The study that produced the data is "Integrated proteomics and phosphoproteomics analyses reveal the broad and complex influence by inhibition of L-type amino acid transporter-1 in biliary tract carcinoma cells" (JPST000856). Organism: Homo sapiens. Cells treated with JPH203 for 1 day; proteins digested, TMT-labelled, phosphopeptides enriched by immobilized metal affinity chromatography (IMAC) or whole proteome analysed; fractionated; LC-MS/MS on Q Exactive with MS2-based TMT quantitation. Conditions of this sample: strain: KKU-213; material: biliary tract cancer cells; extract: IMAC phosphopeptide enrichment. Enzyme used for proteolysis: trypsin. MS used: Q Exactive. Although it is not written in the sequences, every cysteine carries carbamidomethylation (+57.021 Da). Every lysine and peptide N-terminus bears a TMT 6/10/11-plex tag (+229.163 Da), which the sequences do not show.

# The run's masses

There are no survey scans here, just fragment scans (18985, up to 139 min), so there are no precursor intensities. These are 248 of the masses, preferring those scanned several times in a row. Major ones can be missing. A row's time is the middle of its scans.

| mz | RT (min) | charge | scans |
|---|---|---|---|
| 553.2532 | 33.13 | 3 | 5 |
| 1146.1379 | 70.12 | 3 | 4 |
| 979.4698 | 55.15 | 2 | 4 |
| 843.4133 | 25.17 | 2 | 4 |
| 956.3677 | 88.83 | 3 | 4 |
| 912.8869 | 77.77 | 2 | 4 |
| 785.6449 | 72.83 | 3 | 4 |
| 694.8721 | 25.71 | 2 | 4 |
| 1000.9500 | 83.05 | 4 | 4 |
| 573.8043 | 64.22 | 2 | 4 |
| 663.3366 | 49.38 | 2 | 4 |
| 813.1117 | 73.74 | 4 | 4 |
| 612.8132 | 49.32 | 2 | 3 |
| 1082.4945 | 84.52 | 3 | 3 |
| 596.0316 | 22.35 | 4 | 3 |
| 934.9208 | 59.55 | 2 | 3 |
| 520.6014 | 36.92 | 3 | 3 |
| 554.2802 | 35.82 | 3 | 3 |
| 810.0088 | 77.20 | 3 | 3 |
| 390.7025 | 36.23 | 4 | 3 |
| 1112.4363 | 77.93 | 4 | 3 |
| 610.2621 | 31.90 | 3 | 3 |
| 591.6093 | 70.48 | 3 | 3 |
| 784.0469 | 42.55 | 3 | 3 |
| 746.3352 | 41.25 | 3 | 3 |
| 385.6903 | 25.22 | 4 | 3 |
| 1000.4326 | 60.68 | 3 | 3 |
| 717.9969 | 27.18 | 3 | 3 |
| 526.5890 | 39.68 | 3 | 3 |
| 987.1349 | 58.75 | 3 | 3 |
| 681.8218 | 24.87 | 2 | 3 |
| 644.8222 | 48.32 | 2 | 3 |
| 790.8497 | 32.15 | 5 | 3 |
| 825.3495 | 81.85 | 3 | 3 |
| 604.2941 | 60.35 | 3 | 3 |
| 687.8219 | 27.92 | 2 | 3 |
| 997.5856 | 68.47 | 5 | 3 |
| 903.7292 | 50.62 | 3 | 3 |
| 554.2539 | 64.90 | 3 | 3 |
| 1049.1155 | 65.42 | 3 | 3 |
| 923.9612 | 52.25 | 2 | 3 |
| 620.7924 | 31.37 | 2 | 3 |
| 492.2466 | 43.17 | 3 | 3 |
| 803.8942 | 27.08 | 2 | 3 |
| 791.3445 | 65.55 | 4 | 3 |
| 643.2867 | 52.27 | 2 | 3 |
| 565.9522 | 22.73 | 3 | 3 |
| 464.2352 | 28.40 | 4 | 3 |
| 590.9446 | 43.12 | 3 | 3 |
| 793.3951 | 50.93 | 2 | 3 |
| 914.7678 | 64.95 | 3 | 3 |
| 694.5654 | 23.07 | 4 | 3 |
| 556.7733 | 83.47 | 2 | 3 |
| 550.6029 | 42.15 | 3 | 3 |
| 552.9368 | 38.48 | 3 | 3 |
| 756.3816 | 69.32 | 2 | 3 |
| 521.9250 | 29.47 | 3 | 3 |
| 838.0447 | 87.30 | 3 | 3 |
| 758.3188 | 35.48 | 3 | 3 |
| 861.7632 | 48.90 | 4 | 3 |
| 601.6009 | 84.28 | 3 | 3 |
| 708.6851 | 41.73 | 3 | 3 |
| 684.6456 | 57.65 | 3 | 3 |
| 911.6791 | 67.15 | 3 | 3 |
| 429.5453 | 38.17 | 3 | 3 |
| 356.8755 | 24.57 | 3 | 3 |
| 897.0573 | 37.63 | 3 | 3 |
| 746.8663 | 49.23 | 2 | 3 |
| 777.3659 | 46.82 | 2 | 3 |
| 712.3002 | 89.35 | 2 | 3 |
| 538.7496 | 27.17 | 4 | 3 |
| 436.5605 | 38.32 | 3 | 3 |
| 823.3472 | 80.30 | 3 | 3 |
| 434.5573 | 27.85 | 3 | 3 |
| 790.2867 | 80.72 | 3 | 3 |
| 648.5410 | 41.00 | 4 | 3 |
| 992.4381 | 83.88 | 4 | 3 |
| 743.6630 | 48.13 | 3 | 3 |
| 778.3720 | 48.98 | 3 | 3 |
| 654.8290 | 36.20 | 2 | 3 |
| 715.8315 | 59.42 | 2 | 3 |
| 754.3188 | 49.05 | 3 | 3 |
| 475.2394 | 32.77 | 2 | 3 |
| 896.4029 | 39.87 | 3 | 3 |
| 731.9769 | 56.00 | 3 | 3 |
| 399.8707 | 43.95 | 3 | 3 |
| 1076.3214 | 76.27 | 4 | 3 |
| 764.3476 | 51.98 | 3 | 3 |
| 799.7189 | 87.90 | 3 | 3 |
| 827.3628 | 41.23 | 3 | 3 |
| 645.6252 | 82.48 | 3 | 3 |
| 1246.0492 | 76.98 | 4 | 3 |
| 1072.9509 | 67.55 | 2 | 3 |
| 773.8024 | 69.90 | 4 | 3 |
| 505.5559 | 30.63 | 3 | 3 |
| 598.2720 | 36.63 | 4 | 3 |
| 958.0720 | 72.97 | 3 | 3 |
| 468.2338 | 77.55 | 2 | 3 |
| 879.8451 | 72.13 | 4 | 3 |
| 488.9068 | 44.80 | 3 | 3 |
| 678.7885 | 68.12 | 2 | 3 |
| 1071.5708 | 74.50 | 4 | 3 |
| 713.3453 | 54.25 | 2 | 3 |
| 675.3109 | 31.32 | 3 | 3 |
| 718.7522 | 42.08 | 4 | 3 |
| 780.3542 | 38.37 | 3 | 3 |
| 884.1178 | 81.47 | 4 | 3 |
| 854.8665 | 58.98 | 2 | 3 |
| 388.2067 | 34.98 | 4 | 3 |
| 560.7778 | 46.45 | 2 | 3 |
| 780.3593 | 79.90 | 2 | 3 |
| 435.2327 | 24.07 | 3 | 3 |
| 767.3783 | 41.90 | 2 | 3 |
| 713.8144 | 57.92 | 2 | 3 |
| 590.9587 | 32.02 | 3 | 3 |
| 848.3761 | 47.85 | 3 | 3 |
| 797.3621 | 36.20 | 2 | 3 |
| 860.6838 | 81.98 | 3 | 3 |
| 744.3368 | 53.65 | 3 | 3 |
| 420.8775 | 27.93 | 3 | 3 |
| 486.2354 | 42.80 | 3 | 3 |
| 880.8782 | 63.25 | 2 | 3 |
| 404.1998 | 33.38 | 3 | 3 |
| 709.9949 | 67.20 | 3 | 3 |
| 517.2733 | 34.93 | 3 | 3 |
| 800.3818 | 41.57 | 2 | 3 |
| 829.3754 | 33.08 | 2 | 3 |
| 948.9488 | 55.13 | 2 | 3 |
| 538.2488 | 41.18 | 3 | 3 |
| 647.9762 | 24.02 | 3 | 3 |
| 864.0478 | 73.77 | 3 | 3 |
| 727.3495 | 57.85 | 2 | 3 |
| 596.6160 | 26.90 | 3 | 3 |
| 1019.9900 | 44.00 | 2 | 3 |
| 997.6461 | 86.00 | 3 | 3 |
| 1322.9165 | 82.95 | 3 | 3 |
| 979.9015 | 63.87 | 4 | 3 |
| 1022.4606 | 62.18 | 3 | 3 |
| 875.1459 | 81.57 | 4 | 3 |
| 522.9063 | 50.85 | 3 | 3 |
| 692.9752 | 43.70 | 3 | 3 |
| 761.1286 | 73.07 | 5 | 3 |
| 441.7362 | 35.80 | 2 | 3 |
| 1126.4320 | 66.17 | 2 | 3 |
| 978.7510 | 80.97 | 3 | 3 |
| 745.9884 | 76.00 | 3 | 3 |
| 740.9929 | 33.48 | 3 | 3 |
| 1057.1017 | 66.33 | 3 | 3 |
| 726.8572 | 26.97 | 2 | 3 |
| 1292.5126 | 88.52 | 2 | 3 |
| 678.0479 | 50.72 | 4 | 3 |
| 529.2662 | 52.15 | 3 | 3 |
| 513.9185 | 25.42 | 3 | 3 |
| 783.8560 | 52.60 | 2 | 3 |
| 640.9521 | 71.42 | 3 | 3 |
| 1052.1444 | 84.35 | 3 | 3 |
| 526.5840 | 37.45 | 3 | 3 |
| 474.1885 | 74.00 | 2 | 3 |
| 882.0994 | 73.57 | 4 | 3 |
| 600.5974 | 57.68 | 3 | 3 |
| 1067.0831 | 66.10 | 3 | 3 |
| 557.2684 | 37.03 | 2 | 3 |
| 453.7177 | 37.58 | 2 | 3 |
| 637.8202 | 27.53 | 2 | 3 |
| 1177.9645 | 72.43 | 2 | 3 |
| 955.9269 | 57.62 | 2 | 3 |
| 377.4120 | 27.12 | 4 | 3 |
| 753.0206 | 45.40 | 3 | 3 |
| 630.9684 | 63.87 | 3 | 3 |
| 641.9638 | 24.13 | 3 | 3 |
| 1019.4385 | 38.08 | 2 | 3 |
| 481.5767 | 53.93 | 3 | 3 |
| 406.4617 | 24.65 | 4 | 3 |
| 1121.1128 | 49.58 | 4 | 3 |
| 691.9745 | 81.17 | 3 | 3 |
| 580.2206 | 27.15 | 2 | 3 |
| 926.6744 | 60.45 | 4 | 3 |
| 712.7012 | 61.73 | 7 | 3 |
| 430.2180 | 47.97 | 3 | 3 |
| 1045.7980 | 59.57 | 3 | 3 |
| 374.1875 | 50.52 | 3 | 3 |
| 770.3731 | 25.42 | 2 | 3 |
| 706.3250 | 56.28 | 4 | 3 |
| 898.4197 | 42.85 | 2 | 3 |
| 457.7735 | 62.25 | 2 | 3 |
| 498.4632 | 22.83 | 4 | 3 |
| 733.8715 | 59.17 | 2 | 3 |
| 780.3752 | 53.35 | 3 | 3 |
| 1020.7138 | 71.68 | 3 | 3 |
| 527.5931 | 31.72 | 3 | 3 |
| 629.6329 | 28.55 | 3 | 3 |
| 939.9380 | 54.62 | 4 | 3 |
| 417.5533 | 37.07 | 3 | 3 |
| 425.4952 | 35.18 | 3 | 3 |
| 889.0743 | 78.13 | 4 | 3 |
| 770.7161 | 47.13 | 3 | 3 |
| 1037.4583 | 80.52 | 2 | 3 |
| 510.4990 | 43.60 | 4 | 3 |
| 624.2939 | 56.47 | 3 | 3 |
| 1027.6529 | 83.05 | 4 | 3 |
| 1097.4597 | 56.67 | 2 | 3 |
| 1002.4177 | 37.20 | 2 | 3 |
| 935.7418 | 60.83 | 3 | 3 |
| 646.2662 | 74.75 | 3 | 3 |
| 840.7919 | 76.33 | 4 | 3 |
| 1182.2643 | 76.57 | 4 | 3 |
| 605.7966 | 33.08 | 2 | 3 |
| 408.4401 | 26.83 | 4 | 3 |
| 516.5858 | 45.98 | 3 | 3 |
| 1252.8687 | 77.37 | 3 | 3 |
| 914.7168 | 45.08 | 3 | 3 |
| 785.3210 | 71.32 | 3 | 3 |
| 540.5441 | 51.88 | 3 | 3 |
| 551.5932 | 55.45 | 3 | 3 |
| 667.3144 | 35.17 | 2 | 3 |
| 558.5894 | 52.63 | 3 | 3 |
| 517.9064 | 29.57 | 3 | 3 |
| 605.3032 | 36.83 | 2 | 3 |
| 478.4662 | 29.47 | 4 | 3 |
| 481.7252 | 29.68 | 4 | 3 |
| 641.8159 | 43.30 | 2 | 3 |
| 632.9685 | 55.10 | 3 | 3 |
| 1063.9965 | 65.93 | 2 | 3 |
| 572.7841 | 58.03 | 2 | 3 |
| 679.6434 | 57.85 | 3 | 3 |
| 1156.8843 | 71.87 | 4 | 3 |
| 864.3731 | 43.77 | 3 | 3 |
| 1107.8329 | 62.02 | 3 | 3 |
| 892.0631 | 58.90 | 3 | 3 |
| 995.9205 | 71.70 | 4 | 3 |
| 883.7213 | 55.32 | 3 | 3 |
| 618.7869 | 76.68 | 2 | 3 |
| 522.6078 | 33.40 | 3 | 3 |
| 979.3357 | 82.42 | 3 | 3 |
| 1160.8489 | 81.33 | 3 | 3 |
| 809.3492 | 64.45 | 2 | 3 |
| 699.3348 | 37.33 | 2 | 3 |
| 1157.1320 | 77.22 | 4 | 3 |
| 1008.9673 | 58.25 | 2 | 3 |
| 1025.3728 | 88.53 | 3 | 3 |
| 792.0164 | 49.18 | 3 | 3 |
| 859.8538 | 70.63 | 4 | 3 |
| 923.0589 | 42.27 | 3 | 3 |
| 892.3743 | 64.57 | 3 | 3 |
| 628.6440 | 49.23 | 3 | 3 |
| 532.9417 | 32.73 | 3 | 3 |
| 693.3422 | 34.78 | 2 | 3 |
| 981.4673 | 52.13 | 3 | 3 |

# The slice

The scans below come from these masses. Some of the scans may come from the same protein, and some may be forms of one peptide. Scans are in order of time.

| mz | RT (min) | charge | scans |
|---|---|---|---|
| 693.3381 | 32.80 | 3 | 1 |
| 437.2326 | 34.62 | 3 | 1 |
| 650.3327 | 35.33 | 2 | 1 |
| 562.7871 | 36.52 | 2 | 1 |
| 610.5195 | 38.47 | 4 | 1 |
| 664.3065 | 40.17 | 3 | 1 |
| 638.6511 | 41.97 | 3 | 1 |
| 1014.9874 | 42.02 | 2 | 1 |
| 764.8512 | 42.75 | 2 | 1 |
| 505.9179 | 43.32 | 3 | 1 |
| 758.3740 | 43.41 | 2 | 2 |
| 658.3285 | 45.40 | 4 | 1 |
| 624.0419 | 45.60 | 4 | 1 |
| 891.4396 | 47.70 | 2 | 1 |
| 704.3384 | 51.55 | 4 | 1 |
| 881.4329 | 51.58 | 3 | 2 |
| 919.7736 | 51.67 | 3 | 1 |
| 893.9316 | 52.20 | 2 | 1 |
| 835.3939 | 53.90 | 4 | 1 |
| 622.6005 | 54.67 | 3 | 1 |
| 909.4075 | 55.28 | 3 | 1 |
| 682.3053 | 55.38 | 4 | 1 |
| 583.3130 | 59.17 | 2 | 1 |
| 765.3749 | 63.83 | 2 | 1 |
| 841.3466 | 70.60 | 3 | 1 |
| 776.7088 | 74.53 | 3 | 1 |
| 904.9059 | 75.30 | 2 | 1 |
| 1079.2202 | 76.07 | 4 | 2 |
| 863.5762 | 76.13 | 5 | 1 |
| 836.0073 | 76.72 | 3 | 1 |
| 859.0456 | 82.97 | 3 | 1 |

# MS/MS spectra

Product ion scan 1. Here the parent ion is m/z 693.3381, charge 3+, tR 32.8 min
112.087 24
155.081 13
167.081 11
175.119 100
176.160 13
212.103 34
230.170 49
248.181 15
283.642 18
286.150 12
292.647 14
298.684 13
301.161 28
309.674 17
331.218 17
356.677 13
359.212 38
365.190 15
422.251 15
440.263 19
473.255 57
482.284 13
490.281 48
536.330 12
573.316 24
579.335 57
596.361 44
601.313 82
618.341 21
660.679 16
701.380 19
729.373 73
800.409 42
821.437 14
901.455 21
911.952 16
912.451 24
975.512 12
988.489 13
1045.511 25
Possible sequences: {"ENQQATSGPNQPS[Phospho]VRR": 0.99}
Peak labels: 175.119 y1; 601.313 b3; 729.373 b4; 473.255 b2; 230.170 intact tag; 596.361 y5-H3PO4; 800.409 b5; 359.212 b1; 212.103 internal PN; 1045.511 b8; 573.316 a3; 112.087 R-NH3 immonium; 901.455 b6; 701.380 a4; 331.218 y2; 660.679 precursor-H3PO4^3; 988.489 b7; 298.684 y5-H3PO4^2; 155.081 internal GP

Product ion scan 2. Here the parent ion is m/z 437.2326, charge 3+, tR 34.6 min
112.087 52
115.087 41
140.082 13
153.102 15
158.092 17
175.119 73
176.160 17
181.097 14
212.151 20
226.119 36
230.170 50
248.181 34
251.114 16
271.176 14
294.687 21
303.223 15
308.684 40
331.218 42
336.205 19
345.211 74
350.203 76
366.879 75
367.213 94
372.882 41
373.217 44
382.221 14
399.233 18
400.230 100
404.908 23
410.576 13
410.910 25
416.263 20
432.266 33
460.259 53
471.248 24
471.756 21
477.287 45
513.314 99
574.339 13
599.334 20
Possible sequences: {"TERT[Phospho]PQRL": 0.99}
Peak labels: 513.314 y4; 350.203 b4-H3PO4^2; 460.259 b2; 112.087 R-NH3 immonium; 230.170 intact tag; 331.218 b1; 308.684 b3^2; 432.266 a2; 416.263 y3; 599.334 b3-NH3; 399.233 y3-NH3; 303.223 a1; 271.176 y2-NH3; 382.221 internal PQR

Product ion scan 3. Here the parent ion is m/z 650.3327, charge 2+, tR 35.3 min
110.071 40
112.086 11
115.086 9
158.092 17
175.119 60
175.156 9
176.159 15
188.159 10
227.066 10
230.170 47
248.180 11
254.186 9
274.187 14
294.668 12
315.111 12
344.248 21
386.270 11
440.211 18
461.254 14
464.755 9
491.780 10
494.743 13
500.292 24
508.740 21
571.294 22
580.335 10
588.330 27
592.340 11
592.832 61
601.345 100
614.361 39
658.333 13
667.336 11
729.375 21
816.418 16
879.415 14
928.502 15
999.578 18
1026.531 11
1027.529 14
Possible sequences: {"RSDSAIS[Phospho]VR": 0.55}
Peak labels: 601.345 precursor-H3PO4^2; 175.119 y1; 230.170 intact tag; 614.361 y6-H3PO4; 588.330 b3; 571.294 b3-NH3; 729.375 b5-NH3; 158.092 y1-NH3; 816.418 y8-H3PO4; 928.502 b7-H3PO4; 274.187 y2; 658.333 b4-NH3; 112.086 R-NH3 immonium; 386.270 b1; 464.755 b7-H3PO4^2

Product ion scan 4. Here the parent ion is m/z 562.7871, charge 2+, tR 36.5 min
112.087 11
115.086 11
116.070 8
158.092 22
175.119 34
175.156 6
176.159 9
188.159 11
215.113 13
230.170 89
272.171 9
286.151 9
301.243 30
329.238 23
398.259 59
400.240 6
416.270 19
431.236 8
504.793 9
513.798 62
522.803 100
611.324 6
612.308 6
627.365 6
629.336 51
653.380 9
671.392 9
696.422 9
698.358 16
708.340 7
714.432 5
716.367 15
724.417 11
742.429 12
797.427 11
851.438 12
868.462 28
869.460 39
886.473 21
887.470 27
Possible sequences: {"VS[Phospho]PTGAAGR": 0.99}
Peak labels: 230.170 intact tag; 513.798 precursor-H3PO4^2; 398.259 b2-H3PO4; 629.336 y7; 175.119 y1; 301.243 a1; 329.238 b1; 158.092 y1-NH3; 698.358 y8-H3PO4; 215.113 y2-NH3; 112.087 R-NH3 immonium; 724.417 b6-H3PO4; 653.380 b5-H3PO4; 286.151 y3-NH3; 431.236 y5; 612.308 y7-NH3; 611.324 y7-H2O

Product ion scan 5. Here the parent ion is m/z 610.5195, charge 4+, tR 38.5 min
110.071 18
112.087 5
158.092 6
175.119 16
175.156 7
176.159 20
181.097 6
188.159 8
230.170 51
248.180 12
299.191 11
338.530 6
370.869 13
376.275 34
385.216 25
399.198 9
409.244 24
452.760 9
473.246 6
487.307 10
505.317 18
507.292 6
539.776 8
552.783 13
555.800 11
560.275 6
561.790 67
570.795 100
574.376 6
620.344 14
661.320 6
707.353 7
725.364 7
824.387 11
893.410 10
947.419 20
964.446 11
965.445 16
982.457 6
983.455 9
Possible sequences: {"KDDSHS[Phospho]AEDS[Phospho]EDEK": 0.85, "KDDS[Phospho]HSAEDS[Phospho]EDEK": 0.05}
Peak labels for the first candidate: 230.170 intact tag; 376.275 y1; 409.244 b3^2; 505.317 y2; 110.071 H immonium; 620.344 y3; 555.800 b6-H3PO4^2; 487.307 y2-H2O; 452.760 b4^2

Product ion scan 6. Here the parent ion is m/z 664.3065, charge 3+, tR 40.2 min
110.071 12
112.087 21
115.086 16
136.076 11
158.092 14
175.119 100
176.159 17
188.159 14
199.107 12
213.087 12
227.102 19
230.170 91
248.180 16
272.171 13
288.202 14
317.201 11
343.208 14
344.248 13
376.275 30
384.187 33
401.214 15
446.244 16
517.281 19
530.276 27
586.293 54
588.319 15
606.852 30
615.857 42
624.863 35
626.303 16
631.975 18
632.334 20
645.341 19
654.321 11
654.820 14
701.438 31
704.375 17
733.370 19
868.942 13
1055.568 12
Possible sequences: {"RS[Phospho]SSFREMDGQPER": 0.25, "RSSS[Phospho]FREMDGQPER": 0.15, "RSS[Phospho]SFREMDGQPER": 0.15}
Peak labels for the first candidate: 175.119 y1; 230.170 intact tag; 586.293 y5; 384.187 y3-NH3; 112.087 R-NH3 immonium; 401.214 y3; 654.820 b9-H3PO4^2 13C; 158.092 y1-NH3; 654.321 b9-H3PO4^2

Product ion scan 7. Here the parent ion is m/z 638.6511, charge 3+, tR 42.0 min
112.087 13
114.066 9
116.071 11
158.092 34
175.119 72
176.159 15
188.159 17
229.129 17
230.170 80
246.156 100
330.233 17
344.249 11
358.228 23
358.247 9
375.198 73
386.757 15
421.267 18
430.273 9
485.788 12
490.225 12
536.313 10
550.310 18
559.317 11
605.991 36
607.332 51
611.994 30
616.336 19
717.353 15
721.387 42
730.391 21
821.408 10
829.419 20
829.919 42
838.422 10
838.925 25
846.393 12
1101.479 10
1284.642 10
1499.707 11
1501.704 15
Possible sequences: {"QKGS[Phospho]EENLDEAR": 0.99}
Peak labels: 246.156 y2; 230.170 intact tag; 375.198 y3; 175.119 y1; 607.332 b7-H3PO4^2; 721.387 b9-H3PO4^2; 605.991 precursor-H3PO4^3; 158.092 y1-NH3; 358.228 b1; 421.267 b4-H3PO4^2; 550.310 b6-H3PO4^2; 330.233 a1; 229.129 y2-NH3; 717.353 y6; 386.757 b3^2; 112.087 R-NH3 immonium; 846.393 y7; 485.788 b5-H3PO4^2; 490.225 y4; 1101.479 y10-H3PO4; 358.247 b2^2

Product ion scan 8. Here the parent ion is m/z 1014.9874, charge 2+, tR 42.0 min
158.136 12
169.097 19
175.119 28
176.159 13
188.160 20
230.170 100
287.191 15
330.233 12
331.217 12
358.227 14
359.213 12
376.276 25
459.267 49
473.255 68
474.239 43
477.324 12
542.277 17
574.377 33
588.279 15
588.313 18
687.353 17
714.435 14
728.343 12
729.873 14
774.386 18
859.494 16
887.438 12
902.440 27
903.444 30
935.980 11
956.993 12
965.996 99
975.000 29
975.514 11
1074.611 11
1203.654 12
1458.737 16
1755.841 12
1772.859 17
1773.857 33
Possible sequences: {"GADS[Phospho]GEEKEEGINR": 0.99}
Peak labels: 230.170 intact tag; 965.996 precursor-H3PO4^2; 473.255 b3; 459.267 y4; 175.119 y1; 588.313 y5; 542.277 b4-H3PO4; 1458.737 y11-H3PO4; 287.191 b1; 358.227 b2; 729.873 y11-H3PO4^2; 728.343 b6-H3PO4; 330.233 a2; 1203.654 y8; 1074.611 y7

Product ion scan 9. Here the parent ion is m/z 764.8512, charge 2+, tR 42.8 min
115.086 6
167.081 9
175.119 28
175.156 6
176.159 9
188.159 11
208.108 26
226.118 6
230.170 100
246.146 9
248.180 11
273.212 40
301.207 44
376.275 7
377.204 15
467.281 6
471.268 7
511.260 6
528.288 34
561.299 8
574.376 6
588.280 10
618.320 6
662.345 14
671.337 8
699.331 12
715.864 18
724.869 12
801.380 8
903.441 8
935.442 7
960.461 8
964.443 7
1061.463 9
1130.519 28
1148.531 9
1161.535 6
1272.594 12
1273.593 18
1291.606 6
Possible sequences: {"APS[Phospho]YGSEGPAQR": 0.99}
Peak labels: 230.170 intact tag; 301.207 b1; 273.212 a1; 528.288 y5; 1130.519 y11-H3PO4; 175.119 y1; 715.864 precursor-H3PO4^2; 960.461 b8-H3PO4; 801.380 y8; 903.441 b7-H3PO4; 471.268 y4; 964.443 y9; 467.281 b3-H3PO4; 226.118 internal GPA; 511.260 y5-NH3

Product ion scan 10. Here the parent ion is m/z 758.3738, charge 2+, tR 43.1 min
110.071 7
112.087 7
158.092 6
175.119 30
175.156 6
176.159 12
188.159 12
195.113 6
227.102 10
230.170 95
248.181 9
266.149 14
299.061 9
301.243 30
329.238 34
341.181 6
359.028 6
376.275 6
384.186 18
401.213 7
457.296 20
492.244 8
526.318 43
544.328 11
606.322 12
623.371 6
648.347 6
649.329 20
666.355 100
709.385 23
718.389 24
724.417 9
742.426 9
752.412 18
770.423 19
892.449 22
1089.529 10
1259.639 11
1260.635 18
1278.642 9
Possible sequences: {"VQS[Phospho]PEPPAPER": 0.99}
Peak labels: 666.355 y6; 230.170 intact tag; 526.318 b3-H3PO4; 329.238 b1; 301.243 a1; 175.119 y1; 709.385 precursor-H3PO4^2; 892.449 y8; 457.296 b2; 649.329 y6-NH3; 384.186 y3-NH3; 752.412 b5-H3PO4; 266.149 internal PPA; 227.102 internal PE; 1089.529 y10-H3PO4; 492.244 internal PEPPA; 401.213 y3; 112.087 R-NH3 immonium; 195.113 internal PP; 158.092 y1-NH3; 648.347 y6-H2O; 623.371 b4-H3PO4

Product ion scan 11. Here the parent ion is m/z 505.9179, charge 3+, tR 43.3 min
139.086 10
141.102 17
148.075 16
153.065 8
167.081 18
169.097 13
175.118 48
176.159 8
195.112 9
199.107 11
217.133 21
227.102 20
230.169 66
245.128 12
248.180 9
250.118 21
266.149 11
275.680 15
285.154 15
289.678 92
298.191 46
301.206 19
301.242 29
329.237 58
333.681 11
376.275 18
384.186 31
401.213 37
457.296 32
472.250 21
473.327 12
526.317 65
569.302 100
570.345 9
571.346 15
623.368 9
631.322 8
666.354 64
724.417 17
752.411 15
The same neutral mass as scan 10, in a different charge state and at about the same time. The peaks in common include that scan's b1, b2, y1, y3 and y6.
Possible sequences: {"VQS[Phospho]PEPPAPER": 0.99}
Peak labels: 569.302 y5; 230.169 intact tag; 526.317 b3-H3PO4; 666.354 y6; 329.237 b1; 175.118 y1; 401.213 y3; 457.296 b2; 384.186 y3-NH3; 301.242 a1; 472.250 y4; 227.102 internal PE; 141.102 internal PA-CO; 752.411 b5-H3PO4; 285.154 y5^2; 169.097 internal PA; 199.107 internal PE-CO; 333.681 y6^2; 266.149 internal PPA; 195.112 internal PP; 623.368 b4-H3PO4

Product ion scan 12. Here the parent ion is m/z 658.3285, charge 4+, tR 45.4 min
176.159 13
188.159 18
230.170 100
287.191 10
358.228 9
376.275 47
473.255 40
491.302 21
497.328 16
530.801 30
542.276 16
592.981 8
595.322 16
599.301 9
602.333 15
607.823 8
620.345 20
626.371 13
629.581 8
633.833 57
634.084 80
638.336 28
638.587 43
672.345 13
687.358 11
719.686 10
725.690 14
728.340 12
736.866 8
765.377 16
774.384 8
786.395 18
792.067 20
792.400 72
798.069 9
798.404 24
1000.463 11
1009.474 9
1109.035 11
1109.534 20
Against scan 8, the neutral mass is about 601.32 Da heavier. The peaks in common include that scan's b1, b2 and b3.
Possible sequences: {"GADS[Phospho]GEEKEEGINREDK": 0.99}
Peak labels: 230.170 intact tag; 634.084 precursor-H3PO4^4 13C; 633.833 precursor-H3PO4^4; 376.275 y1; 473.255 b3; 530.801 y7^2; 491.302 y2; 620.345 y3; 542.276 b4-H3PO4; 765.377 b11-H3PO4^2; 595.322 y8^2; 602.333 y11^3; 672.345 b9-H3PO4^2; 728.340 b6-H3PO4; 287.191 b1; 599.301 b5-H3PO4; 358.228 b2; 607.823 b8-H3PO4^2; 736.866 b10-H3PO4^2

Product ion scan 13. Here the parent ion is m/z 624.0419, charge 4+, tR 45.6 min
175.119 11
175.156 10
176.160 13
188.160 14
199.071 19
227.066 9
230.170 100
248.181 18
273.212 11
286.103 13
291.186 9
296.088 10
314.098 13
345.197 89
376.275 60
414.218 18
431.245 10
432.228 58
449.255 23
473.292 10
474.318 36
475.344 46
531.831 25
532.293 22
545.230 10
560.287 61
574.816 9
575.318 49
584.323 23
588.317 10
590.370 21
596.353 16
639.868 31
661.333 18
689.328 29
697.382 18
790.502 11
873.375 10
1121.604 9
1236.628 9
Possible sequences: {"N[Deamidated]S[Phospho]QEDSEDSEDKDVK": 0.90}
Peak labels: 230.170 intact tag; 345.197 b1; 376.275 y1; 475.344 y2; 474.318 y4^2; 639.868 y7^2; 531.831 y5^2; 590.370 y3; 697.382 y8^2; 414.218 b2-H3PO4; 596.353 y6^2; 588.317 internal DKD; 873.375 b6-H3PO4

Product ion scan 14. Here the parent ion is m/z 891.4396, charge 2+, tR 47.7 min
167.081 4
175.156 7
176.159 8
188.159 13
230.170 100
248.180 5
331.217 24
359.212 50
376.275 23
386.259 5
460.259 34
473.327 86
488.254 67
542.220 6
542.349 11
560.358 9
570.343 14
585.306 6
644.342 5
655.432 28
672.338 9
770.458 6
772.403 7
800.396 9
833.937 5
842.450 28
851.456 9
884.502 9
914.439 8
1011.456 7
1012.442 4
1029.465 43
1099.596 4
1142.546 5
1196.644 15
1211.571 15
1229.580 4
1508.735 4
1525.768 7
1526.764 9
Possible sequences: {"EEPSQNDIS[Phospho]PK": 0.99}
Peak labels: 230.170 intact tag; 473.327 y2; 488.254 b2; 359.212 b1; 1029.465 b7; 460.259 a2; 842.450 precursor-H3PO4^2; 655.432 y4-H3PO4; 331.217 a1; 376.275 y1; 1196.644 y9-H3PO4; 1211.571 b9-H3PO4; 542.349 y3-H3PO4; 800.396 b5; 884.502 y6-H3PO4; 672.338 b4; 914.439 b6; 772.403 a5; 1011.456 b7-H2O; 585.306 b3; 770.458 y5-H3PO4; 542.220 internal PSQND; 644.342 a4; 1142.546 b8; 1012.442 b7-NH3; 1099.596 y8-H3PO4

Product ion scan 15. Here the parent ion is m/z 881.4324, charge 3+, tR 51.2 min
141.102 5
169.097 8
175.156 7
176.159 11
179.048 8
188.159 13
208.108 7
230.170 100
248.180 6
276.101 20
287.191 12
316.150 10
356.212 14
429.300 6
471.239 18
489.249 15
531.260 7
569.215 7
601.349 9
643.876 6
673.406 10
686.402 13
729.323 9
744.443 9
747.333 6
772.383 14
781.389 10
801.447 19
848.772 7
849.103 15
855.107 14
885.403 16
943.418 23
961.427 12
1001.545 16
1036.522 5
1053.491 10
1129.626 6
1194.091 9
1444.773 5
Possible sequences: {"GS[Phospho]DEEVDGKADGAEAKPAE": 0.99}
Peak labels: 230.170 intact tag; 943.418 b7-H3PO4; 801.447 y12^2; 471.239 b3-H3PO4; 1001.545 y8; 885.403 b13^2; 849.103 precursor-H3PO4^3 13C; 772.383 b11-H3PO4^2; 356.212 b2-H3PO4; 287.191 b1; 316.150 y3; 673.406 y4; 601.349 internal DGKA; 729.323 b5-H3PO4; 744.443 y5; 848.772 precursor-H3PO4^3; 569.215 b3

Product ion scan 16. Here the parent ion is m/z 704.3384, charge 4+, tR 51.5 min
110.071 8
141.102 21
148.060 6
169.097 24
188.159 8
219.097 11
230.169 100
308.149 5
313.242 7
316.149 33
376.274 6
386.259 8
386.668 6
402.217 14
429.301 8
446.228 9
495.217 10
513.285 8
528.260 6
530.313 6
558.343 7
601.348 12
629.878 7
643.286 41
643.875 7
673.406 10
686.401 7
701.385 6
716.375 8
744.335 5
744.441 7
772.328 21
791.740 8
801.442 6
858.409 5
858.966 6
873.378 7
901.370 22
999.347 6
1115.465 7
Compared with scan 15, the neutral mass is about 172.05 Da heavier. Shared peaks include scan 15's y3, y4, y5 and y12^2.
Possible sequences: {"GDGS[Phospho]DEEVDGKADGAEAKPAE": 0.99}
Peak labels: 230.169 intact tag; 643.286 b5-H3PO4; 316.149 y3; 901.370 b7-H3PO4; 772.328 b6-H3PO4; 402.217 b2; 601.348 internal DGKA; 219.097 y2; 673.406 y4; 744.441 y5; 558.343 internal EAK; 1115.465 b9-H3PO4; 999.347 b7; 528.260 b4-H3PO4; 530.313 internal DGK; 801.442 y12^2; 858.966 y13^2; 148.060 y1; 858.409 b13-H3PO4^2

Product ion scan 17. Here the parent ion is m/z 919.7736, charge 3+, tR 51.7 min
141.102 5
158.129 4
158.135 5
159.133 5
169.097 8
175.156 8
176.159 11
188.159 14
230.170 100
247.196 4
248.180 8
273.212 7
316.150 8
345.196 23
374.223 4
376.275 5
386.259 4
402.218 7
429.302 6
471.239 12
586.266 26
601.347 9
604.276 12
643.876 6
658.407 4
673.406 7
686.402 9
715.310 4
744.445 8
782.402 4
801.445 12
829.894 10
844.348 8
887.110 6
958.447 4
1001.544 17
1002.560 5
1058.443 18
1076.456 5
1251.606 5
Against scan 16, the neutral mass is about 57.03 Da lighter. Recurring here: that scan's y3, y4, y5 and y12^2. Moved by the same mass: that scan's b2 to 345.196 (b1 here).
Possible sequences: {"DGS[Phospho]DEEVDGKADGAEAKPAE": 0.99}
Peak labels: 230.170 intact tag; 586.266 b4-H3PO4; 345.196 b1; 1058.443 b8-H3PO4; 1001.544 y8; 471.239 b3-H3PO4; 801.445 y12^2; 829.894 b12-H3PO4^2; 601.347 internal DGKA; 744.445 y5; 316.150 y3; 844.348 b6-H3PO4; 169.097 internal PA; 402.218 b2; 673.406 y4; 887.110 precursor-H3PO4^3; 429.302 internal KA; 141.102 internal PA-CO; 958.447 b15-H3PO4^2; 715.310 b5-H3PO4; 374.223 a2

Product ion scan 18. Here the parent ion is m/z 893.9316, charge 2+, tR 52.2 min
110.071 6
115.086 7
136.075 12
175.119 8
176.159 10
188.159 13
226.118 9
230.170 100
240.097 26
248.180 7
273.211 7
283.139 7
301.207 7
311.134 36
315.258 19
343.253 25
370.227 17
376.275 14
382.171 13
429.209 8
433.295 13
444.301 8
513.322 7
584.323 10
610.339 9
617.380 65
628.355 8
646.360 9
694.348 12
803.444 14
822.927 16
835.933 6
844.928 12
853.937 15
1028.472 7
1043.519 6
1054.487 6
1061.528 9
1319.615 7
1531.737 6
Possible sequences: {"LTS[Phospho]DEEGEPSGK": 0.98}
Peak labels: 230.170 intact tag; 617.380 y4; 343.253 b1; 315.258 a1; 376.275 y1; 803.444 y6; 433.295 y2; 1061.528 y8; 444.301 b2; 628.355 b4-H3PO4; 513.322 b3-H3PO4; 1043.519 y8-H2O

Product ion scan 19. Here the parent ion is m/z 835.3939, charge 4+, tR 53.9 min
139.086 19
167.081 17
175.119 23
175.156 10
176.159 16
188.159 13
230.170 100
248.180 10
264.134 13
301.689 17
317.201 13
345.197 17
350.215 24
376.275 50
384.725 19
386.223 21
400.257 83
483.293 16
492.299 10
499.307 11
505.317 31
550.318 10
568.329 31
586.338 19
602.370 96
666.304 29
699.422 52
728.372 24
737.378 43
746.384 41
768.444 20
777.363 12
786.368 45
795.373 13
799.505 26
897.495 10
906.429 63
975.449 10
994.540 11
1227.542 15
Possible sequences: {"EKT[Phospho]PS[Phospho]PKEEDEEPES[Phospho]PPEK": 0.75}
Peak labels: 230.170 intact tag; 602.370 y3; 400.257 b3-H3PO4^2; 699.422 y4; 376.275 y1; 505.317 y2; 799.505 b3-H3PO4; 350.215 y4^2; 768.444 y5-H3PO4; 384.725 y5-H3PO4^2; 301.689 y3^2; 994.540 b4

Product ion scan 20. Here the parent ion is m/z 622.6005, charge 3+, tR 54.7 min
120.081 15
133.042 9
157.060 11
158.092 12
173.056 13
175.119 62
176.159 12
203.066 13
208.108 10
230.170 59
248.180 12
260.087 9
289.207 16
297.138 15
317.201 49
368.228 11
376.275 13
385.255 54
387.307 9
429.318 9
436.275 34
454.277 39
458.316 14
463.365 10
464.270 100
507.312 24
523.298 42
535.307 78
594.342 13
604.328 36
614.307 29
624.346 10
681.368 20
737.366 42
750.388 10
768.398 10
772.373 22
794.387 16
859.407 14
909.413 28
Possible sequences: {"SFASDGDSGTCS[Phospho]PLR": 0.99}
Peak labels: 464.270 b2; 535.307 b3; 175.119 y1; 230.170 intact tag; 385.255 y3; 317.201 b1; 737.366 b5; 454.277 y4-H3PO4; 604.328 b4-H2O; 436.275 a2; 614.307 y5-H3PO4; 909.413 b7; 507.312 a3; 772.373 y7-H3PO4; 289.207 a1; 794.387 b6; 120.081 F immonium; 859.407 y8-H3PO4; 203.066 internal SD; 173.056 internal DG; 158.092 y1-NH3; 368.228 y3-NH3; 133.042 C(cam) immonium; 260.087 internal SDG

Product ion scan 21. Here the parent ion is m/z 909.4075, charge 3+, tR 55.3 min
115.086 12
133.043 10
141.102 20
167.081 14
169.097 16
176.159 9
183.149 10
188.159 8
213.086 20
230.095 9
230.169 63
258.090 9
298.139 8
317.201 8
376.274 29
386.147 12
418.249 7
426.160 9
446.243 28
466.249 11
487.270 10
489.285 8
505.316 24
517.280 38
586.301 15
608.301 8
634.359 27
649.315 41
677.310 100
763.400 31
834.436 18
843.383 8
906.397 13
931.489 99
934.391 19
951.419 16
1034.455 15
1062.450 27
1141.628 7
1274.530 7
Possible sequences: {"SEACPCQPDSGS[Phospho]PLPAEEEK": 0.80, "SEACPCQPDS[Phospho]GSPLPAEEEK": 0.15}
Peak labels for the first candidate: 677.310 b4; 931.489 y6; 230.169 intact tag; 649.315 a4; 517.280 b3; 763.400 y4; 376.274 y1; 446.243 b2; 634.359 y3; 1062.450 b7; 505.316 y2; 141.102 internal PA-CO; 213.086 internal PD; 934.391 b6; 834.436 y5; 169.097 internal PA; 1034.455 a7; 906.397 a6; 386.147 internal PCQ; 466.249 y6^2; 133.043 C(cam) immonium; 258.090 internal CP; 230.095 internal CP-CO; 298.139 internal PAE; 489.285 a3; 317.201 b1; 1141.628 y8; 418.249 a2; 1274.530 b9

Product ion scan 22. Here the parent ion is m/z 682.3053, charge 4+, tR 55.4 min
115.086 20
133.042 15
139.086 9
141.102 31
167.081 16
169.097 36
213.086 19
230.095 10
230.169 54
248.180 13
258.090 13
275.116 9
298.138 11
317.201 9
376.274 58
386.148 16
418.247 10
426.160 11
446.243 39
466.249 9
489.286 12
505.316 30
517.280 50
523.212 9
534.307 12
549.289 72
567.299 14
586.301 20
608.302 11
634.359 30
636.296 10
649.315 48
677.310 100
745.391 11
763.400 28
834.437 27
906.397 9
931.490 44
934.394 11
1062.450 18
Possible sequences: {"SEACPCQPDSGS[Phospho]PLPAEEEK": 0.80, "SEACPCQPDS[Phospho]GSPLPAEEEK": 0.20}
Peak labels for the first candidate: 677.310 b4; 376.274 y1; 230.169 intact tag; 517.280 b3; 649.315 a4; 931.490 y6; 446.243 b2; 169.097 internal PA; 141.102 internal PA-CO; 634.359 y3; 505.316 y2; 763.400 y4; 834.437 y5; 213.086 internal PD; 1062.450 b7; 386.148 internal PCQ; 133.042 C(cam) immonium; 258.090 internal CP; 489.286 a3; 298.138 internal PAE; 934.394 b6; 745.391 y4-H2O; 230.095 internal CP-CO; 418.247 a2; 466.249 y6^2; 906.397 a6; 317.201 b1

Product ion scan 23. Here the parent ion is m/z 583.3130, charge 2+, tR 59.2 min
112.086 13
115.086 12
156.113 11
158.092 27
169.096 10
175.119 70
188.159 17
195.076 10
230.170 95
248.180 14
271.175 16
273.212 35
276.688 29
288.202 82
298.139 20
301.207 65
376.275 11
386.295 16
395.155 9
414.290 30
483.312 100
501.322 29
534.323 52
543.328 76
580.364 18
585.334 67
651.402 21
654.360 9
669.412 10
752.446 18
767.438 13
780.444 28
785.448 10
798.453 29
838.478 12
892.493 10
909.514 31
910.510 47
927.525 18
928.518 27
Possible sequences: {"ALS[Phospho]PAELR": 0.99}
Peak labels: 483.312 b3-H3PO4; 230.170 intact tag; 288.202 y2; 175.119 y1; 585.334 y5; 301.207 b1; 534.323 precursor-H3PO4^2; 273.212 a1; 414.290 b2; 780.444 b6-H3PO4; 158.092 y1-NH3; 651.402 b5-H3PO4; 298.139 internal PAE; 580.364 b4-H3PO4; 271.175 y2-NH3; 386.295 a2; 112.086 R-NH3 immonium; 767.438 y7-H3PO4; 169.096 internal PA; 654.360 y6-H3PO4

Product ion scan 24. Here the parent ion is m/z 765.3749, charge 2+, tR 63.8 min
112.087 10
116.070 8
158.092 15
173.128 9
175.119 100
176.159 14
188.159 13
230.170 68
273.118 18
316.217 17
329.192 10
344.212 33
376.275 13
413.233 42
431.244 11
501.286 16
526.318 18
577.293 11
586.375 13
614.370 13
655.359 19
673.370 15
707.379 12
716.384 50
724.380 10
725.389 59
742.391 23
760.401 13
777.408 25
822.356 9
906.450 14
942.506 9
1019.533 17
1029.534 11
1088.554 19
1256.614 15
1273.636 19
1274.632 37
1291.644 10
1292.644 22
Possible sequences: {"NS[Phospho]LESISSIDR": 0.99}
Peak labels: 175.119 y1; 230.170 intact tag; 716.384 precursor-H3PO4^2; 413.233 b2-H3PO4; 344.212 b1; 777.408 y7; 742.391 b5-H3PO4; 655.359 b4-H3PO4; 1088.554 y10-H3PO4; 273.118 y2-NH3; 526.318 b3-H3PO4; 1019.533 y9; 316.217 a1; 158.092 y1-NH3; 906.450 y8; 1029.534 b8-H3PO4; 577.293 y5; 112.087 R-NH3 immonium; 942.506 b7-H3PO4; 822.356 b5-H2O

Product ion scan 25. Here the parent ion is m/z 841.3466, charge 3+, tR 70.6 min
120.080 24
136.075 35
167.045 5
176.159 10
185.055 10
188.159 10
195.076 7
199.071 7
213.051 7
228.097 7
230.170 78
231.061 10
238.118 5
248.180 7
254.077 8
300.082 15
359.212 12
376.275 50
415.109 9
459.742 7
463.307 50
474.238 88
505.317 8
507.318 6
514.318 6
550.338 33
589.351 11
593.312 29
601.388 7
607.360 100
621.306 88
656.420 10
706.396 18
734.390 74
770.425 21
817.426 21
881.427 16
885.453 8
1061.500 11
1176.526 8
Possible sequences: {"EDFLM[Oxidation]EDDDDS[Phospho]DYGSSK": 0.99}
Peak labels: 607.360 y4; 474.238 b2; 621.306 b3; 230.170 intact tag; 734.390 b4; 463.307 y2; 376.275 y1; 136.075 Y immonium; 550.338 y3; 593.312 a3; 120.080 F immonium; 770.425 y5; 817.426 b5-CH4SO; 706.396 a4; 881.427 b5; 359.212 b1; 1061.500 b7-CH4SO; 589.351 y4-H2O; 231.061 internal DD; 885.453 y6; 1176.526 b8-CH4SO

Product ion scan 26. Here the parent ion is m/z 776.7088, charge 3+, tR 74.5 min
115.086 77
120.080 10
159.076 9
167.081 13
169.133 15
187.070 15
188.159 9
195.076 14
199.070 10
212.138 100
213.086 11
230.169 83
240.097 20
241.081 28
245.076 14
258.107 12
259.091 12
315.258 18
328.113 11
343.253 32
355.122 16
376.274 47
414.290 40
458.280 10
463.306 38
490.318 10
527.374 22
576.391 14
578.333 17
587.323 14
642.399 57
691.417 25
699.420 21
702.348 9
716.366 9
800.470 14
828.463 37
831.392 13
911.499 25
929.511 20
Possible sequences: {"LALDGETLGEEEQEDEQPP": 0.90}
Peak labels: 230.169 intact tag; 642.399 b4; 414.290 b2; 828.463 b6; 343.253 b1; 911.499 b7-H2O; 527.374 b3; 699.420 b5; 929.511 b7; 315.258 a1; 800.470 a6

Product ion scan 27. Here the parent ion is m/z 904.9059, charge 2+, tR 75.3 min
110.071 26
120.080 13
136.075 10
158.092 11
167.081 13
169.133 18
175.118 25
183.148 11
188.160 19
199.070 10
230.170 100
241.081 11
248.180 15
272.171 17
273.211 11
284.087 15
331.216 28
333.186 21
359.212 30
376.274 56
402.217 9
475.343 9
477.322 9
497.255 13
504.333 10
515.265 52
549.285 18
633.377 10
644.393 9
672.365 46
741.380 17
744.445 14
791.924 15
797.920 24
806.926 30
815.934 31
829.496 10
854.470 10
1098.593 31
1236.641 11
Possible sequences: {"ESS[Phospho]PFLS[Phospho]PLEASR": 0.80, "ES[Phospho]SPFLS[Phospho]PLEASR": 0.15}
Peak labels for the first candidate: 230.170 intact tag; 515.265 b3-H3PO4; 672.365 y6; 1098.593 y10-H3PO4; 359.212 b1; 331.216 a1; 175.118 y1; 333.186 y3; 741.380 y7-H3PO4; 120.080 F immonium; 158.092 y1-NH3; 854.470 y8-H3PO4

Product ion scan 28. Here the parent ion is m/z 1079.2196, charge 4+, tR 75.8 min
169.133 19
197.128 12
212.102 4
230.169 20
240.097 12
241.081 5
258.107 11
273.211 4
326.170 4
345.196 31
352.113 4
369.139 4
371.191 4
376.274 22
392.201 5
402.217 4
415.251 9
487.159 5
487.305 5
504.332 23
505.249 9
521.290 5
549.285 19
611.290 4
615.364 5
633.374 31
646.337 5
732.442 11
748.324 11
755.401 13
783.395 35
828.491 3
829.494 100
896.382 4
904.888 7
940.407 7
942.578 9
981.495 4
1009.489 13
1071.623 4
Possible sequences: {"N[Deamidated]GFPHPEPDCNPS[Phospho]EAASEESNS[Phospho]EIEQEIPVEQK": 0.90}
Peak labels: 829.494 y5; 783.395 b5; 633.374 y3; 345.196 b1; 504.332 y2; 376.274 y1; 230.169 intact tag; 549.285 b3; 169.133 internal PV-CO; 1009.489 b7; 755.401 a5; 240.097 internal EQ-H2O; 197.128 internal PV; 748.324 b11^2; 258.107 internal EQ; 732.442 y4; 505.249 b7^2; 415.251 y5^2; 942.578 y6; 521.290 a3; 487.305 y2-NH3; 615.364 y3-H2O; 487.159 internal PDCN; 646.337 b4; 392.201 b5^2; 326.170 internal PVE; 371.191 internal IEQ; 402.217 b2; 1071.623 y7; 981.495 a7; 611.290 b9^2; 212.102 internal NP

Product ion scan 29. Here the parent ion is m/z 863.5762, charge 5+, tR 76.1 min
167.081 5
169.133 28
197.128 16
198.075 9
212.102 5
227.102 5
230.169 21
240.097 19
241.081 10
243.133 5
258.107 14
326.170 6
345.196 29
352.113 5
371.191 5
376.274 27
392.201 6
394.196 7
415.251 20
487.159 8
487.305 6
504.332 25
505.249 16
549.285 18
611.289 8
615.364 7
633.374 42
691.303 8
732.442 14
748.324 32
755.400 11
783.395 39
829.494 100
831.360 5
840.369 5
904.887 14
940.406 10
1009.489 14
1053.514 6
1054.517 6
The same neutral mass as scan 28, in a different charge state and at about the same time. A modification may sit on another residue here, which would move the fragments between the two sites. Shared peaks include that scan's b9^2, b11^2, y1, y2, y3, y4, y5 and y5^2.
Possible sequences: {"N[Deamidated]GFPHPEPDCNPS[Phospho]EAAS[Phospho]EESNSEIEQEIPVEQK": 0.90}
Peak labels: 829.494 y5; 633.374 y3; 783.395 b5; 748.324 b11^2; 345.196 b1; 169.133 internal PV-CO; 376.274 y1; 504.332 y2; 230.169 intact tag; 415.251 y5^2; 240.097 internal EQ-H2O; 549.285 b3; 505.249 b7^2; 197.128 internal PV; 732.442 y4; 1009.489 b7; 258.107 internal EQ; 755.400 a5; 611.289 b9^2; 691.303 b10^2; 487.159 internal PDCN; 615.364 y3-H2O; 392.201 b5^2; 487.305 y2-NH3; 326.170 internal PVE; 243.133 internal EI; 831.360 b13-H3PO4^2; 212.102 internal NP; 227.102 internal PE; 371.191 internal IEQ

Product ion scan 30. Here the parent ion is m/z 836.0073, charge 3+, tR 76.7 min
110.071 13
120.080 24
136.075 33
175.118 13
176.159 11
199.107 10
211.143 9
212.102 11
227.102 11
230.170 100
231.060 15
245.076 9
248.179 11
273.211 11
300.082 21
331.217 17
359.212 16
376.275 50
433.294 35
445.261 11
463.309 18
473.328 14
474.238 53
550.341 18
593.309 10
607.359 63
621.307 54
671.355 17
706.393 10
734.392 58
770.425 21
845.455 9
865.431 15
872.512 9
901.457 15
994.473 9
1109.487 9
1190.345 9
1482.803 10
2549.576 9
Compared with scan 25, the neutral mass is about 16.02 Da lighter. Shared peaks include that scan's b2, b3, b4, y1, y2, y3, y4 and y5.
Possible sequences: {"EDFLMEDDDDS[Phospho]DYGSSK": 0.98}
Peak labels: 230.170 intact tag; 607.359 y4; 734.392 b4; 621.307 b3; 474.238 b2; 376.275 y1; 136.075 Y immonium; 120.080 F immonium; 770.425 y5; 550.341 y3; 463.309 y2; 331.217 a1; 359.212 b1; 231.060 internal DD; 865.431 b5; 706.393 a4; 593.309 a3; 994.473 b6; 245.076 internal ED

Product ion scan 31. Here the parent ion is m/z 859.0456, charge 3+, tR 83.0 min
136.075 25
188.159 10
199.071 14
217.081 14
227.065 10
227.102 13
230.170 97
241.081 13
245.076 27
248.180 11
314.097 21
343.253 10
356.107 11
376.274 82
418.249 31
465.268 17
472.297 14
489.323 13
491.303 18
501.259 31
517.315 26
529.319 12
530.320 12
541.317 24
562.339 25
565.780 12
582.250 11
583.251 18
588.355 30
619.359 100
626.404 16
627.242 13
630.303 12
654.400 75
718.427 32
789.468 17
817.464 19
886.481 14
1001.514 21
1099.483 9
Possible sequences: {"LES[Phospho]LYS[Phospho]DEEDESAVGADK": 0.75, "LES[Phospho]LYSDEEDES[Phospho]AVGADK": 0.20}
Peak labels for the first candidate: 619.359 y4; 230.170 intact tag; 376.274 y1; 654.400 b4-H3PO4; 718.427 y5; 245.076 internal DE; 562.339 y3; 136.075 Y immonium; 541.317 b3-H3PO4; 817.464 b5-H3PO4; 491.303 y2; 789.468 y6; 472.297 b2; 199.071 internal ES-H2O; 217.081 internal ES; 227.065 internal DE-H2O; 343.253 b1; 1099.483 b7-H3PO4

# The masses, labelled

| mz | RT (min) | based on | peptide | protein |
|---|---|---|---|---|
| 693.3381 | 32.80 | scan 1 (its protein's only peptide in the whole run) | ENQQATSGPNQPS[Phospho]VRR | YBX3 (rests on one peptide) |
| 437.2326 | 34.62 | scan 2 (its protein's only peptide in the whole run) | TERT[Phospho]PQRL | THBD (rests on one peptide) |
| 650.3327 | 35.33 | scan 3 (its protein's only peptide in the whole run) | RSDSAIS[Phospho]VR (uncertain) | TRAF7, if the peptide is right (rests on one peptide) |
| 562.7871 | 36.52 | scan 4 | VS[Phospho]PTGAAGR | SCRIB |
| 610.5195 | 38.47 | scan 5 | KDDSHS[Phospho]AEDS[Phospho]EDEK (site uncertain) | NUCKS1 |
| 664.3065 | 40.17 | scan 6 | RS[Phospho]SSFREMDGQPER (only a guess) | ABL1, if the peptide is right |
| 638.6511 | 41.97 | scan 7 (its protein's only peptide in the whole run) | QKGS[Phospho]EENLDEAR | ADD1 (rests on one peptide) |
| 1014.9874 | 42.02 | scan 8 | GADS[Phospho]GEEKEEGINR | PBDC1 |
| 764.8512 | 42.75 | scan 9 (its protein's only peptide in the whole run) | APS[Phospho]YGSEGPAQR | SLC12A8 (rests on one peptide) |
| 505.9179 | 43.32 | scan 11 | VQS[Phospho]PEPPAPER | SCRIB |
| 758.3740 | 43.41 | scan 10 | VQS[Phospho]PEPPAPER | SCRIB |
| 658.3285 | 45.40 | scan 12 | GADS[Phospho]GEEKEEGINREDK | PBDC1 |
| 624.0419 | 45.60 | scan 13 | N[Deamidated]S[Phospho]QEDSEDSEDKDVK | NUCKS1 |
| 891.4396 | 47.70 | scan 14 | EEPSQNDIS[Phospho]PK | DDX21 |
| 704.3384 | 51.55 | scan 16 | GDGS[Phospho]DEEVDGKADGAEAKPAE | MYH9 |
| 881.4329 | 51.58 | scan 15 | GS[Phospho]DEEVDGKADGAEAKPAE | MYH9 |
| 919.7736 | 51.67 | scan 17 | DGS[Phospho]DEEVDGKADGAEAKPAE | MYH9 |
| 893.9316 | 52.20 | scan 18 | LTS[Phospho]DEEGEPSGK | LEO1 |
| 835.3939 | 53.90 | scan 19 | EKT[Phospho]PS[Phospho]PKEEDEEPES[Phospho]PPEK (uncertain) | NUCKS1, if the peptide is right |
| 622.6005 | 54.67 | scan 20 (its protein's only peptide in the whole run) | SFASDGDSGTCS[Phospho]PLR | ADD1 (rests on one peptide) |
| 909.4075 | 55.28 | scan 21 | SEACPCQPDSGS[Phospho]PLPAEEEK (site uncertain) | SCRIB |
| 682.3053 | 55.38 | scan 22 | SEACPCQPDSGS[Phospho]PLPAEEEK (site uncertain) | SCRIB |
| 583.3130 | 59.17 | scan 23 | ALS[Phospho]PAELR | SCRIB |
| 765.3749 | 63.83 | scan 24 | NS[Phospho]LESISSIDR | SCRIB |
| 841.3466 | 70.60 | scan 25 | EDFLM[Oxidation]EDDDDS[Phospho]DYGSSK | NUCKS1 |
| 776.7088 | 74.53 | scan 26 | LALDGETLGEEEQEDEQPP | SCRIB |
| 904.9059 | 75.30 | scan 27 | ESS[Phospho]PFLS[Phospho]PLEASR (site uncertain) | SLC12A4 |
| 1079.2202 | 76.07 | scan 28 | N[Deamidated]GFPHPEPDCNPS[Phospho]EAASEESNS[Phospho]EIEQEIPVEQK | DDX21 |
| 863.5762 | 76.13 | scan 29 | N[Deamidated]GFPHPEPDCNPS[Phospho]EAAS[Phospho]EESNSEIEQEIPVEQK | DDX21 |
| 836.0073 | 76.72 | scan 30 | EDFLMEDDDDS[Phospho]DYGSSK | NUCKS1 |
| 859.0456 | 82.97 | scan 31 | LES[Phospho]LYS[Phospho]DEEDESAVGADK (site uncertain) | SLC12A4 |

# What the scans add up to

- Scans 4, 10, 11, 21, 22, 23, 24 and 26: 6 peptides of Protein scribble homolog (SCRIB, Q14160). These scans cover residues 493-512, 1139-1147, 1219-1229, 1416-1434 and 1473-1491 of its 1655 residues.
- Scans 5, 13, 25 and 30: 3 peptides of Nuclear ubiquitous casein and cyclin-dependent kinase substrate 1 (NUCKS1, Q9H1E3). These scans cover residues 53-67, 70-83 and 134-150 of its 243 residues. Scan 19 may belong here too.
- Scans 7 and 20: 2 peptides of Alpha-adducin (ADD1, P35611). These scans cover residues 420-434 and 583-594 of its 737 residues.
- Scans 8 and 12: 2 peptides of Protein PBDC1 (PBDC1, Q9BVG4). These scans cover residues 194-210 of its 233 residues.
- Scans 14, 28 and 29: 2 peptides of Nucleolar RNA helicase 2 (DDX21, Q9NR30). These scans cover residues 81-91 and 152-184 of its 783 residues.
- Scans 15, 16 and 17: 3 peptides of Myosin-9 (MYH9, P35579). These scans cover residues 1940-1960 of its 1960 residues.
- Scans 27 and 31: 2 peptides of Solute carrier family 12 member 4 (SLC12A4, Q9UP95). These scans cover residues 45-57 and 962-979 of its 1085 residues.